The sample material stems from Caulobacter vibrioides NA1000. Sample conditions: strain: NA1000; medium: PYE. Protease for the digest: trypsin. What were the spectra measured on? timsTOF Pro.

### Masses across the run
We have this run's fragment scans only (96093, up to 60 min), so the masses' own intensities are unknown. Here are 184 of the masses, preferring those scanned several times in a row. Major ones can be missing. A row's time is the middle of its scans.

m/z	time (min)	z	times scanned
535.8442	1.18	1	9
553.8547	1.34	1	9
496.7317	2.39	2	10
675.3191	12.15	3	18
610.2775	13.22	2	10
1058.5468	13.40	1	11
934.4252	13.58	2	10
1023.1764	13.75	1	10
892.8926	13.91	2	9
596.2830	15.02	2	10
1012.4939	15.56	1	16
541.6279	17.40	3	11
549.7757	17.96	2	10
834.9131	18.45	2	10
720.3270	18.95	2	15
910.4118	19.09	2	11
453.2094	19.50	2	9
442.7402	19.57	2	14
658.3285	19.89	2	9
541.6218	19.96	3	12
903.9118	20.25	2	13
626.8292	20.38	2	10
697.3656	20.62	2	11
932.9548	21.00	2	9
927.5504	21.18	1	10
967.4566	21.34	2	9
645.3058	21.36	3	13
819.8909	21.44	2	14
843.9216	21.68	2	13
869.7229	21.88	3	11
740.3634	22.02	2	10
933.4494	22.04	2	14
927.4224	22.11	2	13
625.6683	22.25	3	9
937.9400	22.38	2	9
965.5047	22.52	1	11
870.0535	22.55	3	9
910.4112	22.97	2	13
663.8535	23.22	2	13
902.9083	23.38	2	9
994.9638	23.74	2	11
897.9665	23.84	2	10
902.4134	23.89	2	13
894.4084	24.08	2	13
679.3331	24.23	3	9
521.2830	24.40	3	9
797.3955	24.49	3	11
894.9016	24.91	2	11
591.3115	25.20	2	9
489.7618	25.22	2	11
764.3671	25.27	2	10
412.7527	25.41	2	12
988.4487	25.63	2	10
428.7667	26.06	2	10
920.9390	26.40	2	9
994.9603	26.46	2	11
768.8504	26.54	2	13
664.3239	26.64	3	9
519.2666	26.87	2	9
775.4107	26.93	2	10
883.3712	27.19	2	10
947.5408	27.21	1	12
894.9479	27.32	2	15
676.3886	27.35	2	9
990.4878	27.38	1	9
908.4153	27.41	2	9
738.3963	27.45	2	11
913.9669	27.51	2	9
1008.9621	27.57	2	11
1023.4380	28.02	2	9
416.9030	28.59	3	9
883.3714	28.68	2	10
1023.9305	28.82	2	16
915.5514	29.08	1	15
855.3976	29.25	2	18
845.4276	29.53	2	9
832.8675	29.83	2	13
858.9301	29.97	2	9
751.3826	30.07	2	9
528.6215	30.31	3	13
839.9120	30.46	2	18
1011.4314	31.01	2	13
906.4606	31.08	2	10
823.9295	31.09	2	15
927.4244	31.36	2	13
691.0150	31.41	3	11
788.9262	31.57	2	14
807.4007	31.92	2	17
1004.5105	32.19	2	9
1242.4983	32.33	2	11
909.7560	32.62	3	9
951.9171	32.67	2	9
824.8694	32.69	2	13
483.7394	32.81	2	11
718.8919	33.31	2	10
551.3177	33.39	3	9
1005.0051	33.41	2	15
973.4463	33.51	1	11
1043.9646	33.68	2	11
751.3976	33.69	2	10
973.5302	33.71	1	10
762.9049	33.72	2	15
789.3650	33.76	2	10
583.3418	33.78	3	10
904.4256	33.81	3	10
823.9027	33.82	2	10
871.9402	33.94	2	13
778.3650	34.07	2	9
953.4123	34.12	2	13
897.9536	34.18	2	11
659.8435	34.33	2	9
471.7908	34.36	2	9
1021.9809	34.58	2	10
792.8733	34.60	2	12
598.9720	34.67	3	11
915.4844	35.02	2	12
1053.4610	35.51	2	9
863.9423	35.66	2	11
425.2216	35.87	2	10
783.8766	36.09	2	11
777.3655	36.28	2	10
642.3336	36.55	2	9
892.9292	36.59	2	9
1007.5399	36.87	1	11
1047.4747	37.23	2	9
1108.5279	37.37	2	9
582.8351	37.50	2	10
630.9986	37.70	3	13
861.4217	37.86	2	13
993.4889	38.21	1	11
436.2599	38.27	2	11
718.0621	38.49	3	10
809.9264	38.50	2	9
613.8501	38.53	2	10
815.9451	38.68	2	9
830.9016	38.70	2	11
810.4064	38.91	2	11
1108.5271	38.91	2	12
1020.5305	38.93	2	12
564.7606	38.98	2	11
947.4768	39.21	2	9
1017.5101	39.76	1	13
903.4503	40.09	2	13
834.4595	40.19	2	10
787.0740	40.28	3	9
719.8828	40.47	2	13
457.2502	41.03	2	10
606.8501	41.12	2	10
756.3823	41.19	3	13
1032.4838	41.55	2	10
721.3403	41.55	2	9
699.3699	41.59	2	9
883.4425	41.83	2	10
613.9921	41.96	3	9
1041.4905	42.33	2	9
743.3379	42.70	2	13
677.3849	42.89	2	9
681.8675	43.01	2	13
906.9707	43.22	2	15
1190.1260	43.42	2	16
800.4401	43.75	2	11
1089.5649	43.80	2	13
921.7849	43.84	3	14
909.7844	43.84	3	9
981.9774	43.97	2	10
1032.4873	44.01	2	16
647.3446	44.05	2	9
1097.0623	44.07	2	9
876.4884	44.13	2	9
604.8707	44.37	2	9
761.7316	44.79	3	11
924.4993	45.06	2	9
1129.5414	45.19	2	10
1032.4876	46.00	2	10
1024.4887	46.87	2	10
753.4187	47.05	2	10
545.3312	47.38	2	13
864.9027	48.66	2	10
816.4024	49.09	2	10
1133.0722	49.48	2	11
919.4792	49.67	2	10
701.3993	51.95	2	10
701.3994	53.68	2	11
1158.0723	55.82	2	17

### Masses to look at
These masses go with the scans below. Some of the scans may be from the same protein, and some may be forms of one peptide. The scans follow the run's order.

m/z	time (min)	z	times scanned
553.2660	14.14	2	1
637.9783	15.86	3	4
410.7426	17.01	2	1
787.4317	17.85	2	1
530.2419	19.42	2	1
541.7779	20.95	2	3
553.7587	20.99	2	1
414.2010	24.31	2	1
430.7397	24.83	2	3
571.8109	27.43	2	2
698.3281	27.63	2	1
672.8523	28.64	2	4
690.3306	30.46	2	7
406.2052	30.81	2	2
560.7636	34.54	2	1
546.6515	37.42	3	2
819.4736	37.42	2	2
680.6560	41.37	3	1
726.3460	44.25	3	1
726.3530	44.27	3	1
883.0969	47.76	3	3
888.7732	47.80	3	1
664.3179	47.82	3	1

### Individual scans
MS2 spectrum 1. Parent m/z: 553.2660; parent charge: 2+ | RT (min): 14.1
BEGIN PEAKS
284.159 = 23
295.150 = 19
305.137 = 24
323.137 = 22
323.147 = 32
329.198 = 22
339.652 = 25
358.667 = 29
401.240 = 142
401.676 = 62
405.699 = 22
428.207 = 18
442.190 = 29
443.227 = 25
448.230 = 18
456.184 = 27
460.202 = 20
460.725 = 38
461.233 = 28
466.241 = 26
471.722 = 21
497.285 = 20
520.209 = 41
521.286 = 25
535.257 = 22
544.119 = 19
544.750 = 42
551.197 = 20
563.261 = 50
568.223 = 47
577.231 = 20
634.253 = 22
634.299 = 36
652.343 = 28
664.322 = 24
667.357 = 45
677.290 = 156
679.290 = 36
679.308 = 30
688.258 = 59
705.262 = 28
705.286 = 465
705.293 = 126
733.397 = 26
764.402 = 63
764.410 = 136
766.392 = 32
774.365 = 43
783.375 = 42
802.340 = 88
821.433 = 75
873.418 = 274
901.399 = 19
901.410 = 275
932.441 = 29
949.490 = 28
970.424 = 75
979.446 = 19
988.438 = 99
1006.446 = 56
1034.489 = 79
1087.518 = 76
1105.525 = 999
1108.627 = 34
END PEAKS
Fragment matches:
401.240: y4
652.343: y6
783.375: y7
460.725: y8++
1034.489: y10
323.147: b4
568.223: b6
705.286: b7
802.340: b8
401.676: b8++
901.410: b9
988.438: b10
305.137: b4-H2O
551.197: b6-NH3
688.258: b7-NH3
970.424: b10-H2O
295.150: a4
677.290: a7
873.418: a9
544.750: prec-NH3++
1105.525: prec
284.159: int PVS
448.230: int NHPV
520.209: int HMNH
Proposed peptide: AGGHMNHPVSV [0.99]

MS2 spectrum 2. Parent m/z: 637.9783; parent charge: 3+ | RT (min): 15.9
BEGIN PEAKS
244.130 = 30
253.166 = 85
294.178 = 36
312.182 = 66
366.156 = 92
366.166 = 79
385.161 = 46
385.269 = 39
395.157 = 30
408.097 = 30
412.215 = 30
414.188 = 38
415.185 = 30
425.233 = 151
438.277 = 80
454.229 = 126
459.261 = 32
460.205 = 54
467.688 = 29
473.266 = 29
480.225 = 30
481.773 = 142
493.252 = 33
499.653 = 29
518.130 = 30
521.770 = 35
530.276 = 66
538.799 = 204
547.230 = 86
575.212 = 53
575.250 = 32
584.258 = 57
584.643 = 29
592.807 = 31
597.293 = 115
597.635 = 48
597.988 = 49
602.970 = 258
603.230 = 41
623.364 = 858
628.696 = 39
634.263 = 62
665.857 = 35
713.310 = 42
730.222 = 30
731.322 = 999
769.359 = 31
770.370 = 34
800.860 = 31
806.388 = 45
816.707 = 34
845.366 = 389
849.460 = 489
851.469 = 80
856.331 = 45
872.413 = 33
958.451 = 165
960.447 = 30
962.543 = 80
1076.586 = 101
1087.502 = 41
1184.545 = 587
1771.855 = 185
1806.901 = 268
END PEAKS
Fragment matches: none
Proposed peptide: none found

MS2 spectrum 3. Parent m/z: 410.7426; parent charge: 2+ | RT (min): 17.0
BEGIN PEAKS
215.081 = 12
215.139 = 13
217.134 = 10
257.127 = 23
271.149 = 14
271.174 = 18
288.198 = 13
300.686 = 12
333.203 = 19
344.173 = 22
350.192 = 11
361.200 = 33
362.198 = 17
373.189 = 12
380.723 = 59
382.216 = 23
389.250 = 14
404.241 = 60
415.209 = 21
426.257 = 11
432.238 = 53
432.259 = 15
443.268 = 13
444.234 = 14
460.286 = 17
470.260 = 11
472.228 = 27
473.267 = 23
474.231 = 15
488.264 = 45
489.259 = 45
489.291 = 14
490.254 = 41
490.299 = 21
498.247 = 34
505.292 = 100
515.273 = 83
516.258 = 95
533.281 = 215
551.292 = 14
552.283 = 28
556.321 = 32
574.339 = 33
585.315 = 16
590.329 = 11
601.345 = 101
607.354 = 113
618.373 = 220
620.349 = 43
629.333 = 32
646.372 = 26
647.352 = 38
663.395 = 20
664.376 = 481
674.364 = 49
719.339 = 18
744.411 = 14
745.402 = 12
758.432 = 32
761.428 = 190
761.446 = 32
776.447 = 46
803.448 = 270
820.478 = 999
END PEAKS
Fragment matches:
288.198: y2
389.250: y3
460.286: y4
607.354: y5
664.376: y6
361.200: b3
432.238: b4
533.281: b5
646.372: b6
271.174: y2-NH3
590.329: y5-NH3
647.352: y6-NH3
344.173: b3-NH3
415.209: b4-NH3
515.273: b5-H2O
516.258: b5-NH3
629.333: b6-NH3
333.203: a3
404.241: a4
618.373: a6
820.478: prec
Proposed peptide: RGFATLR [0.99]

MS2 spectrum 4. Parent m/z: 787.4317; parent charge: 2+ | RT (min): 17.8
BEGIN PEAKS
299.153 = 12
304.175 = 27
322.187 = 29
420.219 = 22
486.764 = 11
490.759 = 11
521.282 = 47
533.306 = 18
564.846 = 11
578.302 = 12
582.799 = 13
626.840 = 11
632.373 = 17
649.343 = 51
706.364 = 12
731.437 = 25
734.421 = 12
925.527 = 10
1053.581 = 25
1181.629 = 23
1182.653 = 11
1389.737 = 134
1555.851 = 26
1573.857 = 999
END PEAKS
Fragment matches:
420.219: y4
533.306: y5
632.373: y6
731.437: y7
925.527: y8
1053.581: y10
1181.629: y11
626.840: y12++
1389.737: y13
322.187: b3
521.282: b5
578.302: b6
649.343: b7
304.175: b3-H2O
1573.857: prec
Proposed peptide: ALHAQGAH(cam)VVLSGTR [0.90]

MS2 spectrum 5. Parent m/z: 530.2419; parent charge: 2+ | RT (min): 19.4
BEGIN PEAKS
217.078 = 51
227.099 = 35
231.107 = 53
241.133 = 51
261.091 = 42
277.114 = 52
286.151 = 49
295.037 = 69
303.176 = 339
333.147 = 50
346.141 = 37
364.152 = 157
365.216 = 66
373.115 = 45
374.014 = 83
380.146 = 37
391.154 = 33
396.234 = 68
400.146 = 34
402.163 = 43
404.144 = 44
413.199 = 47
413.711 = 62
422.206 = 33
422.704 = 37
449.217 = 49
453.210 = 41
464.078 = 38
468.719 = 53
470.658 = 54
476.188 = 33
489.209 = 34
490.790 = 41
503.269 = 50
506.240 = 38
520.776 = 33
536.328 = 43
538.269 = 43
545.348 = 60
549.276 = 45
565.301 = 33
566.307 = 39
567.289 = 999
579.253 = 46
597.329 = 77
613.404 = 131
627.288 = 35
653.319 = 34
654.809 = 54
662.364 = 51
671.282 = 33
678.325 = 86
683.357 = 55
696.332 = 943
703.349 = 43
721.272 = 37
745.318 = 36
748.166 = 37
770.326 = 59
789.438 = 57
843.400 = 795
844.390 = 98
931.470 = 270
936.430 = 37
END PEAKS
Fragment matches: none
Proposed peptide: unknown

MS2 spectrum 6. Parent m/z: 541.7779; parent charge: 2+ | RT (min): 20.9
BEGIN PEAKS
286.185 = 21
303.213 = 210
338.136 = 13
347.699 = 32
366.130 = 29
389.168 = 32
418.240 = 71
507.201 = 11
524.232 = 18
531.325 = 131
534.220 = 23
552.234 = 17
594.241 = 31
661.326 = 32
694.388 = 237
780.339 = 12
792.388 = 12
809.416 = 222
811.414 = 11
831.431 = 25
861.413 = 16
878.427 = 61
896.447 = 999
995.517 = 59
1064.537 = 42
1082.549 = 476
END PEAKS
Fragment matches:
303.213: y2
418.240: y3
531.325: y4
694.388: y5
347.699: y5++
809.416: y6
896.447: y7
995.517: y8
389.168: b4
552.234: b5
780.339: b7
286.185: y2-NH3
792.388: y6-NH3
878.427: y7-H2O
534.220: b5-H2O
524.232: a5
1082.549: prec
366.130: int SDY
Proposed peptide: SVSDYLDKR [0.99]

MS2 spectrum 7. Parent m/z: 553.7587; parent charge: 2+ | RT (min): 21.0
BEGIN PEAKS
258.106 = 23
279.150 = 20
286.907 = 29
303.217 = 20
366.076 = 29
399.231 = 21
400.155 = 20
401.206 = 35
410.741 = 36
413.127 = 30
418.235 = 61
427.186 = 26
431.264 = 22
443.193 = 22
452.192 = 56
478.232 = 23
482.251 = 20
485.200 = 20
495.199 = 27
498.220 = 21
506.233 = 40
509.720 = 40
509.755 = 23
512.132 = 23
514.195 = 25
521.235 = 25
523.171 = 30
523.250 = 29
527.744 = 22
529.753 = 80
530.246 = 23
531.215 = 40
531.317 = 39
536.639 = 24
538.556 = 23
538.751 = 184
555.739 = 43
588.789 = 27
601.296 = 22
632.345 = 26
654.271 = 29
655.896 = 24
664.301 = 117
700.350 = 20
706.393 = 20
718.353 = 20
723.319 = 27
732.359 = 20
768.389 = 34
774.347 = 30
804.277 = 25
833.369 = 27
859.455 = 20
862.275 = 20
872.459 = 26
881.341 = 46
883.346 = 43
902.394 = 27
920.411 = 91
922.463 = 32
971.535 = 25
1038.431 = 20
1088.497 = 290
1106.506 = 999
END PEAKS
Fragment matches:
303.217: y2
418.235: y3
531.317: y4
833.369: y6
920.411: y7
413.127: b4
902.394: y7-H2O
452.192: y7-NH3++
1106.506: prec
Proposed peptide: SVSDYLDKR + an aluminium ion in place of three protons (+23.958 Da) (site open) [0.40]; alternatively something else [0.60]

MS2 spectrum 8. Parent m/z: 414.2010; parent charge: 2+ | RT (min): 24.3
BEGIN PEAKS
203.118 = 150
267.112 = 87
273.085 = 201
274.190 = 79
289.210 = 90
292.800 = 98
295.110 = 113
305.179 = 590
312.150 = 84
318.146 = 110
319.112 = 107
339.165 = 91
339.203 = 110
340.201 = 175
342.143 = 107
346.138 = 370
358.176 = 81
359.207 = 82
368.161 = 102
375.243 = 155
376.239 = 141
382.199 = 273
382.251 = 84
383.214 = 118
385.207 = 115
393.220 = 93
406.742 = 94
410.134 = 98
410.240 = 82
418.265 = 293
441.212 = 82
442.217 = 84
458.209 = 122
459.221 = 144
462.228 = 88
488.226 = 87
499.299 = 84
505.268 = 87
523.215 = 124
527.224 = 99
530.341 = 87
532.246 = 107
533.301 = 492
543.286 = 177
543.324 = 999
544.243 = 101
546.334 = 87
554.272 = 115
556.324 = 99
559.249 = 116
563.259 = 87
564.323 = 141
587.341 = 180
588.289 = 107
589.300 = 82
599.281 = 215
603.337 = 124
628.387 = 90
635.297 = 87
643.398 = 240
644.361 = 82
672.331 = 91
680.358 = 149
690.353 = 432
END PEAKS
Fragment matches:
305.179: y3
418.265: y4
533.301: y5
680.358: y6
295.110: b2
410.134: b3
523.215: b4
346.138: b3-CH4SO
459.221: b4-CH4SO
267.112: a2
382.199: prec-CH4SO++
Proposed peptide: M(ox)FDLTGK [0.95]

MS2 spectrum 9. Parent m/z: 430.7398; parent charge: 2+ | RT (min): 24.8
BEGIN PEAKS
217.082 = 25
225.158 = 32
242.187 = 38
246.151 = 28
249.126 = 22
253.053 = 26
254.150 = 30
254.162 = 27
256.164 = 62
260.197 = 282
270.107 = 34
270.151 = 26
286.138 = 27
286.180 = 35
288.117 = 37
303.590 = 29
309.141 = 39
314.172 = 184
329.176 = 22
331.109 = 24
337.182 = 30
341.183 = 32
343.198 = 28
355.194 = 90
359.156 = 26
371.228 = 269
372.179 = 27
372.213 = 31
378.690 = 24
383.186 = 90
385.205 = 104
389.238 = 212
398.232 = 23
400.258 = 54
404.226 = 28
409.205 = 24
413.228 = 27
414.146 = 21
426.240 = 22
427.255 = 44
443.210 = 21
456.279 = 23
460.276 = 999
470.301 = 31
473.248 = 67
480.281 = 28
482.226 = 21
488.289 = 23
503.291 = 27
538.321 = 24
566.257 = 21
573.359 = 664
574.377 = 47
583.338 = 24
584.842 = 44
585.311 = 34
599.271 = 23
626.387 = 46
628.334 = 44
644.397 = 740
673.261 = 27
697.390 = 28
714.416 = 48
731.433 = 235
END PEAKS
Fragment matches:
260.197: y2
389.238: y3
460.276: y4
573.359: y5
644.397: y6
731.433: y7
217.082: b2
288.117: b3
242.187: y2-H2O
371.228: y3-H2O
372.213: y3-NH3
626.387: y6-H2O
270.107: b3-H2O
256.164: int ALA
314.172: int LAE
343.198: int SALA
385.205: int ALAE
427.255: int LAEL
Proposed peptide: ESALAELK [0.99]

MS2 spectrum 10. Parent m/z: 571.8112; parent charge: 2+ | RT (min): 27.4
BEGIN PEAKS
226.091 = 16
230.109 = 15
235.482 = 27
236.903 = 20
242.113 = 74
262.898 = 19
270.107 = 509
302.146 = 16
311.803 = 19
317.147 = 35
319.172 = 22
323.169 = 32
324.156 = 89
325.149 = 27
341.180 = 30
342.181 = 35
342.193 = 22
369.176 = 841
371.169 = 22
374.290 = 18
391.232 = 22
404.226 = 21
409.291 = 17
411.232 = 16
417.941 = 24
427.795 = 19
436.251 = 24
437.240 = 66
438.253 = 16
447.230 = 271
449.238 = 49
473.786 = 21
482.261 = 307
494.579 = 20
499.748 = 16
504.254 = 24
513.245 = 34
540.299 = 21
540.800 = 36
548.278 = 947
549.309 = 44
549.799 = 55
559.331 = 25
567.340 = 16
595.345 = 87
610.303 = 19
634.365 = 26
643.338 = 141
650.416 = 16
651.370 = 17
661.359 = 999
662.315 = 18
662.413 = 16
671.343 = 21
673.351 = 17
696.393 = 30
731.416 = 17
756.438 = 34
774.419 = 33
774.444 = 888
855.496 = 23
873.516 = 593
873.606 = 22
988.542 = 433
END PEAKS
Fragment matches:
319.172: y3
447.230: y5
548.278: y6
661.359: y7
774.444: y8
873.516: y9
988.542: y10
270.107: b2
369.176: b3
482.261: b4
595.345: b5
696.393: b6
302.146: y3-NH3
756.438: y8-H2O
855.496: y9-H2O
242.113: a2
341.180: a3
317.147: int TGAS
Proposed peptide: (cam)-PDVILTGASGR [0.85]; alternatively something else [0.15]

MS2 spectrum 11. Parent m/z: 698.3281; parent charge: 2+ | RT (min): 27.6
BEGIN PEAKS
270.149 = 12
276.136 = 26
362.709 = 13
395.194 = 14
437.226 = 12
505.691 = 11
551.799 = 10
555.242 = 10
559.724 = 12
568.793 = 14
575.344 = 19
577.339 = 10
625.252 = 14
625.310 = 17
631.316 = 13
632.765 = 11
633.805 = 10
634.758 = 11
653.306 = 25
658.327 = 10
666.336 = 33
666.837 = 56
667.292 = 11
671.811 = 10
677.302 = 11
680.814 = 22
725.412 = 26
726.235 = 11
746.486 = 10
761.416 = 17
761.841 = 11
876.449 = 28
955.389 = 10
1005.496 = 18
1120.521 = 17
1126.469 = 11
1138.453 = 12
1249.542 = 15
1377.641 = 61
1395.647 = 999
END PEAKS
Fragment matches:
575.344: y5
761.416: y6
876.449: y7
1005.496: y8
1120.521: y9
276.136: b2
1249.542: b10
559.724: b9-H2O++
1395.647: prec
Proposed peptide: M(ox)KDEDWDTVIK [0.90]

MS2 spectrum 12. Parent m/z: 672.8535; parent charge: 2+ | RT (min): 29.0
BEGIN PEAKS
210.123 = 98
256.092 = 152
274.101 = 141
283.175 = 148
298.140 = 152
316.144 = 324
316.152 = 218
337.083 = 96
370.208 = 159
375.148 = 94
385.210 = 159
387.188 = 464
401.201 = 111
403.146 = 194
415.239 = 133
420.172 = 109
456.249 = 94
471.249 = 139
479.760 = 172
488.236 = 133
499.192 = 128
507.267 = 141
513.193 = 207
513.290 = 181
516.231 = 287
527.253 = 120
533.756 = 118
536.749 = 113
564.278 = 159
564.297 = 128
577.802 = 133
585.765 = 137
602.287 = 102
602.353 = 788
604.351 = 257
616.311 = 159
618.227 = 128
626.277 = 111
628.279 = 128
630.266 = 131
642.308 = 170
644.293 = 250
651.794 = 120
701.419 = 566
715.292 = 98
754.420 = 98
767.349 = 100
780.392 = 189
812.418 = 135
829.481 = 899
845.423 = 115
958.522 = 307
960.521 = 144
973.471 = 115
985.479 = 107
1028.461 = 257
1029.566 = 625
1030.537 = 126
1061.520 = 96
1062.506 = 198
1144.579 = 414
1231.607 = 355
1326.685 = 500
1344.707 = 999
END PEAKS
Fragment matches:
602.353: y6
701.419: y7
829.481: y8
415.239: y8++
958.522: y9
479.760: y9++
1029.566: y10
1144.579: y11
1231.607: y12
616.311: y12++
316.152: b3
387.188: b4
516.231: b5
644.293: b6
471.249: y9-NH3++
564.278: y11-NH3++
298.140: b3-H2O
626.277: b6-H2O
488.236: a5
1344.707: prec
385.210: int VDGL
403.146: int SDAE
Proposed peptide: LSDAEQVDGLVAK [0.99]

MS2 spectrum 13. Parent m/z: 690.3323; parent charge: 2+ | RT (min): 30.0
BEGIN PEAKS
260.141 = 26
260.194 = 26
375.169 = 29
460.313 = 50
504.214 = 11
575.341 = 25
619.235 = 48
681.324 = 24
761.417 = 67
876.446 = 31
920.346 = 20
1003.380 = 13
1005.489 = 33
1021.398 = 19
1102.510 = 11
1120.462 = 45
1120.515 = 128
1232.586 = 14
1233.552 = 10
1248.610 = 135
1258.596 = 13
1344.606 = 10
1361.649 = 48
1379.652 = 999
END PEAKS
Against scan 11, this peptide measures about 15.99 Da lighter. Recurring here: scan 11's y5, y6, y7, y8 and y9. Shifted by that mass: scan 11's b2 to 260.141, b10 to 1233.552.
Fragment matches:
260.194: y2
460.313: y4
575.341: y5
761.417: y6
876.446: y7
1005.489: y8
1120.515: y9
1248.610: y10
260.141: b2
375.169: b3
504.214: b4
619.235: b5
920.346: b7
1021.398: b8
1120.462: b9
1233.552: b10
1102.510: y9-H2O
1003.380: b8-H2O
681.324: prec-H2O++
1379.652: prec
Proposed peptide: MKDEDWDTVIK [0.99]

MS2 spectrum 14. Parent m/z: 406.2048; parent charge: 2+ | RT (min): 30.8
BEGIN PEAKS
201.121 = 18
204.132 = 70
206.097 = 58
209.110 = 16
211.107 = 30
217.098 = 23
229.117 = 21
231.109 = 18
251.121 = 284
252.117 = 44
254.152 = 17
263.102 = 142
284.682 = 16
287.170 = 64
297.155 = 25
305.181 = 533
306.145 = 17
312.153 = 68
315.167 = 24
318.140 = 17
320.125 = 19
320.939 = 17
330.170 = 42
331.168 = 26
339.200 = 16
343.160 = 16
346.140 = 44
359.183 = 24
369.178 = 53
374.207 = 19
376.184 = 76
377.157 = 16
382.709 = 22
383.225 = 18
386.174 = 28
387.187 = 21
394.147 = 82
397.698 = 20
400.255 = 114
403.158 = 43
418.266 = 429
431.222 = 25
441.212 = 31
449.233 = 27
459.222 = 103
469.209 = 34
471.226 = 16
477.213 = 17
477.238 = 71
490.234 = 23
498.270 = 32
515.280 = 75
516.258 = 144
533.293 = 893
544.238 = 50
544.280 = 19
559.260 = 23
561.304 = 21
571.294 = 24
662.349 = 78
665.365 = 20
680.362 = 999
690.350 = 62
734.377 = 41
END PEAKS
Compared with scan 8, this peptide measures about 15.99 Da lighter. Shared peaks include scan 8's y3, y4, y5 and y6. Moved by the same mass: scan 8's b3 to 394.147.
Fragment matches:
204.132: y2
305.181: y3
418.266: y4
533.293: y5
680.362: y6
394.147: b3
287.170: y3-H2O
400.255: y4-H2O
201.121: y4-NH3++
515.280: y5-H2O
662.349: y6-H2O
251.121: a2
229.117: int DL
263.102: int FD
376.184: int FDL
387.187: int DLTG
477.238: int FDLT
Proposed peptide: MFDLTGK [0.99]

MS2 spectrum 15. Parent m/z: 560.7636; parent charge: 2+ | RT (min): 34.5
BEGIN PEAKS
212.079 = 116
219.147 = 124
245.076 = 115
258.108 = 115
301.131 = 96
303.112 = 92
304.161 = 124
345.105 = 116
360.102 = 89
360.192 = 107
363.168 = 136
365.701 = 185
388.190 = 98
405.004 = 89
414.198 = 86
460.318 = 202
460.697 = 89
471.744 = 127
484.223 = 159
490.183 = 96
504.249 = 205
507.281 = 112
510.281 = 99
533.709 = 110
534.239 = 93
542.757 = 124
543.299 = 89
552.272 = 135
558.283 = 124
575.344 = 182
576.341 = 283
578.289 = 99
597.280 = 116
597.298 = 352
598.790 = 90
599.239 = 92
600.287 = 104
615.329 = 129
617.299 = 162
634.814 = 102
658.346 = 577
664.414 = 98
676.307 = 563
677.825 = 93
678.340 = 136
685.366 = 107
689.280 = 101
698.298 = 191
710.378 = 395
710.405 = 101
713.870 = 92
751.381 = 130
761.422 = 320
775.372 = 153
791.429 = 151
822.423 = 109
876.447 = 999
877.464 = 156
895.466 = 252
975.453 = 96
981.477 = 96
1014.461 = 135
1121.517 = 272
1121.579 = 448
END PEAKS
Compared with scan 13, this peptide measures about 259.14 Da lighter. Recurring here: scan 13's y4, y5, y6 and y7. Moved by the same mass: scan 13's b4 to 245.076 (b2 here), b5 to 360.102 (b3 here).
Fragment matches:
460.318: y4
575.344: y5
761.422: y6
876.447: y7
245.076: b2
360.102: b3
Proposed peptide: DEDWDTVIK [0.98]

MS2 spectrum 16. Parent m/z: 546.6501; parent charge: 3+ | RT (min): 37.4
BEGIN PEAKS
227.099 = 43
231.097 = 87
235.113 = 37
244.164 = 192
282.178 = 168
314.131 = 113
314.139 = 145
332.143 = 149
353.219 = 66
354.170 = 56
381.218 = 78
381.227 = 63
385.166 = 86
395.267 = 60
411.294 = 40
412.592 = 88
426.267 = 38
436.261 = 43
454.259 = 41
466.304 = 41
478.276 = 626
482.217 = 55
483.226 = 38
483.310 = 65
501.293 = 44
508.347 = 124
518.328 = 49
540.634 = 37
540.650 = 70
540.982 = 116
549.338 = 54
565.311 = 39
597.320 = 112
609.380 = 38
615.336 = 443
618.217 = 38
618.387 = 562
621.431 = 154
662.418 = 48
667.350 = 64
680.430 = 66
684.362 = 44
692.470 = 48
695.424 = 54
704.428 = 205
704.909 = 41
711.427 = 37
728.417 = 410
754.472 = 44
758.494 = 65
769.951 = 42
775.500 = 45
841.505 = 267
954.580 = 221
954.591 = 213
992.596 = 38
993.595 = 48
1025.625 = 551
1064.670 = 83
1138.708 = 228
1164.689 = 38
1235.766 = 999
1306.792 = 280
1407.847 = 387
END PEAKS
Fragment matches:
244.164: y2
381.227: y3
478.276: y4
615.336: y5
728.417: y6
841.505: y7
954.591: y8
1025.625: y9
1138.708: y10
1235.766: y11
618.387: y11++
1306.792: y12
1407.847: y13
704.428: y13++
231.097: b2
332.143: b3
684.362: b7
695.424: y13-H2O++
314.131: b3-H2O
385.166: b4-H2O
482.217: b5-H2O
540.650: prec-H2O+++
540.982: prec-NH3+++
353.219: int APIA
395.267: int PIAL
411.294: int IALI
508.347: int PIALI
621.431: int PIALIL
Proposed peptide: TETAPIALILHPHPK [0.99]

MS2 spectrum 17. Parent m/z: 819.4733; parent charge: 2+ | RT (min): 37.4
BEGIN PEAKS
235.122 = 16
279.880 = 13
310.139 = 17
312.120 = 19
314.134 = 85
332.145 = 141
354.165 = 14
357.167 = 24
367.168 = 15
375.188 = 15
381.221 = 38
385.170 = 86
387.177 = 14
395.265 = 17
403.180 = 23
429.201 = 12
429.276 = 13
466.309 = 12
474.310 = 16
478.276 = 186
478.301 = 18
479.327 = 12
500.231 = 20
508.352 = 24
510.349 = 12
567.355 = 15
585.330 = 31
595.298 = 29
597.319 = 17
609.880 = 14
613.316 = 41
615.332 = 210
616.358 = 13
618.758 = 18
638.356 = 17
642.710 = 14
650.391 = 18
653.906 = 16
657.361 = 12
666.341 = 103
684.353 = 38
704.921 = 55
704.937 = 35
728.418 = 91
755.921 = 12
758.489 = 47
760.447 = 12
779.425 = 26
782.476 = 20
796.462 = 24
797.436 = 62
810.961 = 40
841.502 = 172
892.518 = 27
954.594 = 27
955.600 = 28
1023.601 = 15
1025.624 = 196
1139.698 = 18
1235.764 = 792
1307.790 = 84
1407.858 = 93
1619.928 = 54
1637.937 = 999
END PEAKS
Same neutral mass as scan 16, in a different charge state and at about the same time. The peaks in common include scan 16's y4, y5, y6, y7, y8, y9, y11 and y13.
Fragment matches:
381.221: y3
478.276: y4
615.332: y5
728.418: y6
841.502: y7
954.594: y8
1025.624: y9
1235.764: y11
653.906: y12++
1407.858: y13
332.145: b3
403.180: b4
500.231: b5
613.316: b6
684.353: b7
797.436: b8
1023.601: b10
609.880: y11-NH3++
760.447: y14-NH3++
314.134: b3-H2O
385.170: b4-H2O
595.298: b6-H2O
666.341: b7-H2O
779.425: b8-H2O
892.518: b9-H2O
375.188: a4
810.961: prec-NH3++
1637.937: prec
395.265: int PIAL
955.600: y8 M+1
Proposed peptide: TETAPIALILHPHPK [0.99]

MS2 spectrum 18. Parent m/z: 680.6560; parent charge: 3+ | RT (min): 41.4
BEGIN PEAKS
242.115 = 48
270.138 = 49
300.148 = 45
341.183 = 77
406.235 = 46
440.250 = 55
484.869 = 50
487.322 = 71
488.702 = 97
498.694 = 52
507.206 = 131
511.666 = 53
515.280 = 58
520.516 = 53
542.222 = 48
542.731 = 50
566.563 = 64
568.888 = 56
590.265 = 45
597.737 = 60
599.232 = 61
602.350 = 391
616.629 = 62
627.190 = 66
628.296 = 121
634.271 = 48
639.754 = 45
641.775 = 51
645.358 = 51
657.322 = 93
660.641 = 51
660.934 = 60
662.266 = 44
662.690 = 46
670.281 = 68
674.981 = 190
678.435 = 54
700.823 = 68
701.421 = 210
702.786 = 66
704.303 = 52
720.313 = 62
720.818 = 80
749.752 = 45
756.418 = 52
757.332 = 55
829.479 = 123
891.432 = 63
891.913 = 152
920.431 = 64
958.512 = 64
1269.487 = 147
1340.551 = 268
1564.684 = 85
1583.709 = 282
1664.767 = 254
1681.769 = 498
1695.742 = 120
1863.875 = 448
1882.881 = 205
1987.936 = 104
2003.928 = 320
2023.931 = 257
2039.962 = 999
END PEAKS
Fragment matches:
487.322: y5
602.350: y6
701.421: y7
829.479: y8
958.512: y9
515.280: y10++
1681.769: y16
756.418: b8
406.235: y8-H2O++
1564.684: y15-H2O
1664.767: y16-NH3
1863.875: y18-H2O
242.115: b3-H2O
341.183: b4-H2O
440.250: b5-H2O
674.981: prec-NH3+++
Proposed peptide: ASTVVANLSDAEQVDGLVAK and an iron(III) ion in place of three protons (+52.911 Da), position not fixed by the fragments [0.40]; alternatively something else [0.60]

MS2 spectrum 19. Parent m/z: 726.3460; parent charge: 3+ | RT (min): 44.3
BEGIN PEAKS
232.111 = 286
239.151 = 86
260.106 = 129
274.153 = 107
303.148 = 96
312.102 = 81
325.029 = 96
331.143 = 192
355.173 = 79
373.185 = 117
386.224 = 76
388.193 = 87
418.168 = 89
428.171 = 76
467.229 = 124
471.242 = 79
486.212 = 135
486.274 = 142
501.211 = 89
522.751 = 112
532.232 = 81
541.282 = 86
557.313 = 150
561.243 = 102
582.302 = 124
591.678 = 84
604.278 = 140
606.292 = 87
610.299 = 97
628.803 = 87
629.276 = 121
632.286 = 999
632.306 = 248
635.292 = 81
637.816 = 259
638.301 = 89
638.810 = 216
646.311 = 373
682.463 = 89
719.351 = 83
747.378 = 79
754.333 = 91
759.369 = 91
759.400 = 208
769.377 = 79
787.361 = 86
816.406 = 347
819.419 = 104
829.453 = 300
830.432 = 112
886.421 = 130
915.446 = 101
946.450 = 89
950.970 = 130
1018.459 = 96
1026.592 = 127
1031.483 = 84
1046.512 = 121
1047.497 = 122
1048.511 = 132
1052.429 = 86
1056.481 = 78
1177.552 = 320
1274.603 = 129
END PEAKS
Fragment matches:
646.311: y5
759.400: y6
830.432: y7
1046.512: y9
1177.552: y10
1274.603: y11
260.106: b2
331.143: b3
632.286: b6
816.406: b8
628.803: y11-H2O++
915.446: y17-NH3++
232.111: a2
303.148: a3
373.185: int APGF
486.274: int PGFIA
Proposed peptide: C(cam)VAPGFIASPMTDALNEQQK [0.99]

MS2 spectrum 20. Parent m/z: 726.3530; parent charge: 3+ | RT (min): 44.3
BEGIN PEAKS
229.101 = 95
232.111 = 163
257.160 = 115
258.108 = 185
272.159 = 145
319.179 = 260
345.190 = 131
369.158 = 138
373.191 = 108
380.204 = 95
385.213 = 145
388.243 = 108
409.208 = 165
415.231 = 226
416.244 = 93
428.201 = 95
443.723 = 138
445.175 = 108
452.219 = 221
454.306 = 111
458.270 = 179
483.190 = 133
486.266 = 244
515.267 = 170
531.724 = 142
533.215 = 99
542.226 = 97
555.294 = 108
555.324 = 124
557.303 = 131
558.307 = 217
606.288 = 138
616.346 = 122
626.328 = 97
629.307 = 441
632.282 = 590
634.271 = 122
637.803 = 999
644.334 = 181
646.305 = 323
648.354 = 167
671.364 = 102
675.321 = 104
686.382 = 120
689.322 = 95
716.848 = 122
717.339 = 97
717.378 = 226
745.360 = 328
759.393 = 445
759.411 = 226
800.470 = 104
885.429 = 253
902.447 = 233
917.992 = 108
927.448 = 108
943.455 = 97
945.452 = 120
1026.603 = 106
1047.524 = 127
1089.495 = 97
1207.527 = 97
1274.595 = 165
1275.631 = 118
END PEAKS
The same precursor as scan 19 and at about the same time. Shared peaks include scan 19's b6, y5, y6 and y11.
Fragment matches:
646.305: y5
759.393: y6
380.204: y6++
945.452: y8
1274.595: y11
637.803: y11++
716.848: y13++
428.201: b4
632.282: b6
745.360: b7
257.160: y2-H2O
927.448: y8-H2O
885.429: b9-H2O
232.111: a2
272.159: int IAS
415.231: int PGFI
445.175: int PMTD
486.266: int PGFIA
Proposed peptide: C(cam)VAPGFIASPMTDALNEQQK [0.90]

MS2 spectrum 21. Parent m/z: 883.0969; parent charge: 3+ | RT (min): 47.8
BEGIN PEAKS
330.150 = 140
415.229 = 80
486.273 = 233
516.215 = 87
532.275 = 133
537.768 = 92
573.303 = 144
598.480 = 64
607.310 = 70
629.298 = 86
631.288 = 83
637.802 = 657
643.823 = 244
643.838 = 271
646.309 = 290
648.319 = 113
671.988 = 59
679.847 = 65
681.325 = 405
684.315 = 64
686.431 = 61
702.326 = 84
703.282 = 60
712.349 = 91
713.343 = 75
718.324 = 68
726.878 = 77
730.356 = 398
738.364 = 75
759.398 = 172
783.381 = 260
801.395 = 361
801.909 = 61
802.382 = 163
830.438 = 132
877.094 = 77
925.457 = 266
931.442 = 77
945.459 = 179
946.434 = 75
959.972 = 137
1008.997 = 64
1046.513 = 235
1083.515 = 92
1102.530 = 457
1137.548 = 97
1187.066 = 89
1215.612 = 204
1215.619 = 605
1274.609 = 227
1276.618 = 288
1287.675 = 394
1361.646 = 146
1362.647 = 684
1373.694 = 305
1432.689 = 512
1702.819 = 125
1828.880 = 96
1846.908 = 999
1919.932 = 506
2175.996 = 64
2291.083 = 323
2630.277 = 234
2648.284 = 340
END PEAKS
Compared with scan 20, this peptide measures about 470.23 Da heavier. Shared peaks include that scan's y5, y6, y8, y11 and y11++. Moved by the same mass: that scan's b6 to 1102.530 (b11 here).
Fragment matches:
532.275: y4
646.309: y5
759.398: y6
830.438: y7
945.459: y8
1046.513: y9
1274.609: y11
637.802: y11++
1361.646: y12
681.325: y12++
1432.689: y13
1846.908: y17
1008.997: y19++
2291.083: y21
631.288: b6
730.356: b7
801.395: b8
1102.530: b11
1215.619: b12
1373.694: b14
1702.819: b17
629.298: y5-NH3
1828.880: y17-H2O
1137.548: y21-NH3++
1187.066: y22-NH3++
712.349: b7-H2O
713.343: b7-NH3
783.381: b8-H2O
877.094: prec-H2O+++
330.150: int PMT
486.273: int PGFIA
516.215: int PMTDA
573.303: int PGFIAS
Proposed peptide: GVTVNC(cam)VAPGFIASPMTDALNEQQK [0.99]

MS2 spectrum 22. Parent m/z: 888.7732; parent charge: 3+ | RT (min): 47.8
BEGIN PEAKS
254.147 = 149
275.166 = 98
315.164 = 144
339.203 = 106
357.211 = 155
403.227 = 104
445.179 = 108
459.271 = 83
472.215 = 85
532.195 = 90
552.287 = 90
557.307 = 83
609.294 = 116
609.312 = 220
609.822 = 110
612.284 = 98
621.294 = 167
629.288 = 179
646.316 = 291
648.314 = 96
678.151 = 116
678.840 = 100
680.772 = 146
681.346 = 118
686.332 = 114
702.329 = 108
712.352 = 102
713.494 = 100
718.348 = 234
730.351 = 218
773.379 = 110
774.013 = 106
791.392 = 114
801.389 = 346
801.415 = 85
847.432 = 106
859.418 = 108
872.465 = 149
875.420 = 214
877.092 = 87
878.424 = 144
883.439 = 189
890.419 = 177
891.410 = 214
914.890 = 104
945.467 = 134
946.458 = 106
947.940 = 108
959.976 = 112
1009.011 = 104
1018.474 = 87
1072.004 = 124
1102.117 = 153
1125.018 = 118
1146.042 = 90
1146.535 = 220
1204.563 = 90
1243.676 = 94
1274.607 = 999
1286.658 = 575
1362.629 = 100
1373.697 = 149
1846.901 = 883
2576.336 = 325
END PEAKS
Fragment matches:
275.166: y2
403.227: y3
646.316: y5
945.467: y8
1274.607: y11
773.379: y14++
875.420: y16++
357.211: b4
730.351: b7
801.389: b8
629.288: y5-NH3
339.203: b4-H2O
315.164: int TVN
Proposed peptide: GVTVNC(cam)VAP(ox)GFIASPMTDALNEQQK via the M+1 peak [0.70]; alternatively GVTVNC(cam)VAPGFIASPM(ox)TDALNEQQK via the M+1 peak [0.20]

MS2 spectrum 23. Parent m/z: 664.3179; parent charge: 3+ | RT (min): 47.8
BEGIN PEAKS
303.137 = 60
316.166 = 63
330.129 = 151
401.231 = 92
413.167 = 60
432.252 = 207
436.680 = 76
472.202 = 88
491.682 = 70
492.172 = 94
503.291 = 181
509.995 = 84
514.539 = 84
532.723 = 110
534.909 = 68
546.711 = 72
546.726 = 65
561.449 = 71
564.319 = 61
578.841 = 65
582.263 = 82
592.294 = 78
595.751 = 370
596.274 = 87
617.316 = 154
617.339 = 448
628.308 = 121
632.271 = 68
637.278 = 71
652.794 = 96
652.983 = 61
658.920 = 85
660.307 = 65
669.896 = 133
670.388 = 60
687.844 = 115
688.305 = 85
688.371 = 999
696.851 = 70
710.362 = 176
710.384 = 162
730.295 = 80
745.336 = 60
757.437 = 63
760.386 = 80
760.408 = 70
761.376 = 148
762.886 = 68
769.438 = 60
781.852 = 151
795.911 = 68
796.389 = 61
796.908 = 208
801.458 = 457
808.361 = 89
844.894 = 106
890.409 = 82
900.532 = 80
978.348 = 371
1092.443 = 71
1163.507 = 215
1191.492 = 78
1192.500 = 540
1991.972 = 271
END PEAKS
Fragment matches:
432.252: y4
503.291: y5
617.339: y6
688.371: y7
801.458: y8
401.231: y8++
900.532: y9
760.386: y15++
330.129: b3
472.202: b5
978.348: b10
687.844: y13-NH3++
Proposed peptide: AEEAAGAPLDIVIANAGVTR + an iron(III) ion in place of three protons (+52.911 Da) (site open) [0.40]; alternatively something else [0.60]

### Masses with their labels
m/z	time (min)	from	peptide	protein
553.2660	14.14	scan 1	AGGHMNHPVSV	Xaa-Pro dipeptidyl-peptidase-like domain-containing protein (Q9A759)
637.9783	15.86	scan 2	not assigned	-
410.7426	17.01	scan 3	RGFATLR	Xaa-Pro dipeptidyl-peptidase-like domain-containing protein (Q9A759)
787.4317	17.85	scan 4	ALHAQGAH(cam)VVLSGTR	3-oxoacyl-[acyl-carrier-protein] reductase (A0A0H3C8Q3)
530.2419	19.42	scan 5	not assigned	-
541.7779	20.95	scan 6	SVSDYLDKR	Xaa-Pro dipeptidyl-peptidase-like domain-containing protein (Q9A759)
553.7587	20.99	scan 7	SVSDYLDKR and an aluminium ion in place of three protons (+23.958 Da), position not fixed by the fragments (only a guess)	Xaa-Pro dipeptidyl-peptidase-like domain-containing protein (Q9A759), if the peptide is right
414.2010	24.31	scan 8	M(ox)FDLTGK	3-oxoacyl-[acyl-carrier-protein] reductase (A0A0H3C8Q3)
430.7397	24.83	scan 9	ESALAELK	3-oxoacyl-[acyl-carrier-protein] reductase (A0A0H3C8Q3)
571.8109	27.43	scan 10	(cam)-PDVILTGASGR	Xaa-Pro dipeptidyl-peptidase-like domain-containing protein (Q9A759)
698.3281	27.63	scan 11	M(ox)KDEDWDTVIK	3-oxoacyl-[acyl-carrier-protein] reductase (A0A0H3C8Q3)
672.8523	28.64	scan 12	LSDAEQVDGLVAK	3-oxoacyl-[acyl-carrier-protein] reductase (A0A0H3C8Q3)
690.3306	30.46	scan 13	MKDEDWDTVIK	3-oxoacyl-[acyl-carrier-protein] reductase (A0A0H3C8Q3)
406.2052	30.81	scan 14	MFDLTGK	3-oxoacyl-[acyl-carrier-protein] reductase (A0A0H3C8Q3)
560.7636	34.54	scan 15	DEDWDTVIK	3-oxoacyl-[acyl-carrier-protein] reductase (A0A0H3C8Q3)
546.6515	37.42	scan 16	TETAPIALILHPHPK	Xaa-Pro dipeptidyl-peptidase-like domain-containing protein (Q9A759)
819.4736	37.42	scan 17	TETAPIALILHPHPK	Xaa-Pro dipeptidyl-peptidase-like domain-containing protein (Q9A759)
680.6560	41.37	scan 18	ASTVVANLSDAEQVDGLVAK with an iron(III) ion in place of three protons (+52.911 Da) (unlocalised) (only a guess)	3-oxoacyl-[acyl-carrier-protein] reductase (A0A0H3C8Q3), if the peptide is right
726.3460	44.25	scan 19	C(cam)VAPGFIASPMTDALNEQQK	3-oxoacyl-[acyl-carrier-protein] reductase (A0A0H3C8Q3)
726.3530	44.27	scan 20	C(cam)VAPGFIASPMTDALNEQQK	3-oxoacyl-[acyl-carrier-protein] reductase (A0A0H3C8Q3)
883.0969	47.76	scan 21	GVTVNC(cam)VAPGFIASPMTDALNEQQK	3-oxoacyl-[acyl-carrier-protein] reductase (A0A0H3C8Q3)
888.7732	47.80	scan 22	GVTVNC(cam)VAP(ox)GFIASPMTDALNEQQK via the M+1 peak (site uncertain)	3-oxoacyl-[acyl-carrier-protein] reductase (A0A0H3C8Q3)
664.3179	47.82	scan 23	AEEAAGAPLDIVIANAGVTR + an iron(III) ion in place of three protons (+52.911 Da) (site open) (only a guess)	3-oxoacyl-[acyl-carrier-protein] reductase (A0A0H3C8Q3), if the peptide is right

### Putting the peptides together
- Scans 1, 3, 6, 10, 16 and 17: 5 peptides of Xaa-Pro dipeptidyl-peptidase-like domain-containing protein (CC_1867, Q9A759). These scans cover residues 67-77, 87-112, 121-127 and 267-275 of its 281 residues. Scan 7 may belong here too.
- Scans 4, 8, 9, 11, 12, 13, 14, 15, 19, 20, 21 and 22: 8 peptides of 3-oxoacyl-[acyl-carrier-protein] reductase (CCNA_01747, A0A0H3C8Q3). These scans cover residues 1-7, 25-47, 61-73, 100-110 and 175-199 of its 246 residues. Scans 18 and 23 may belong here too.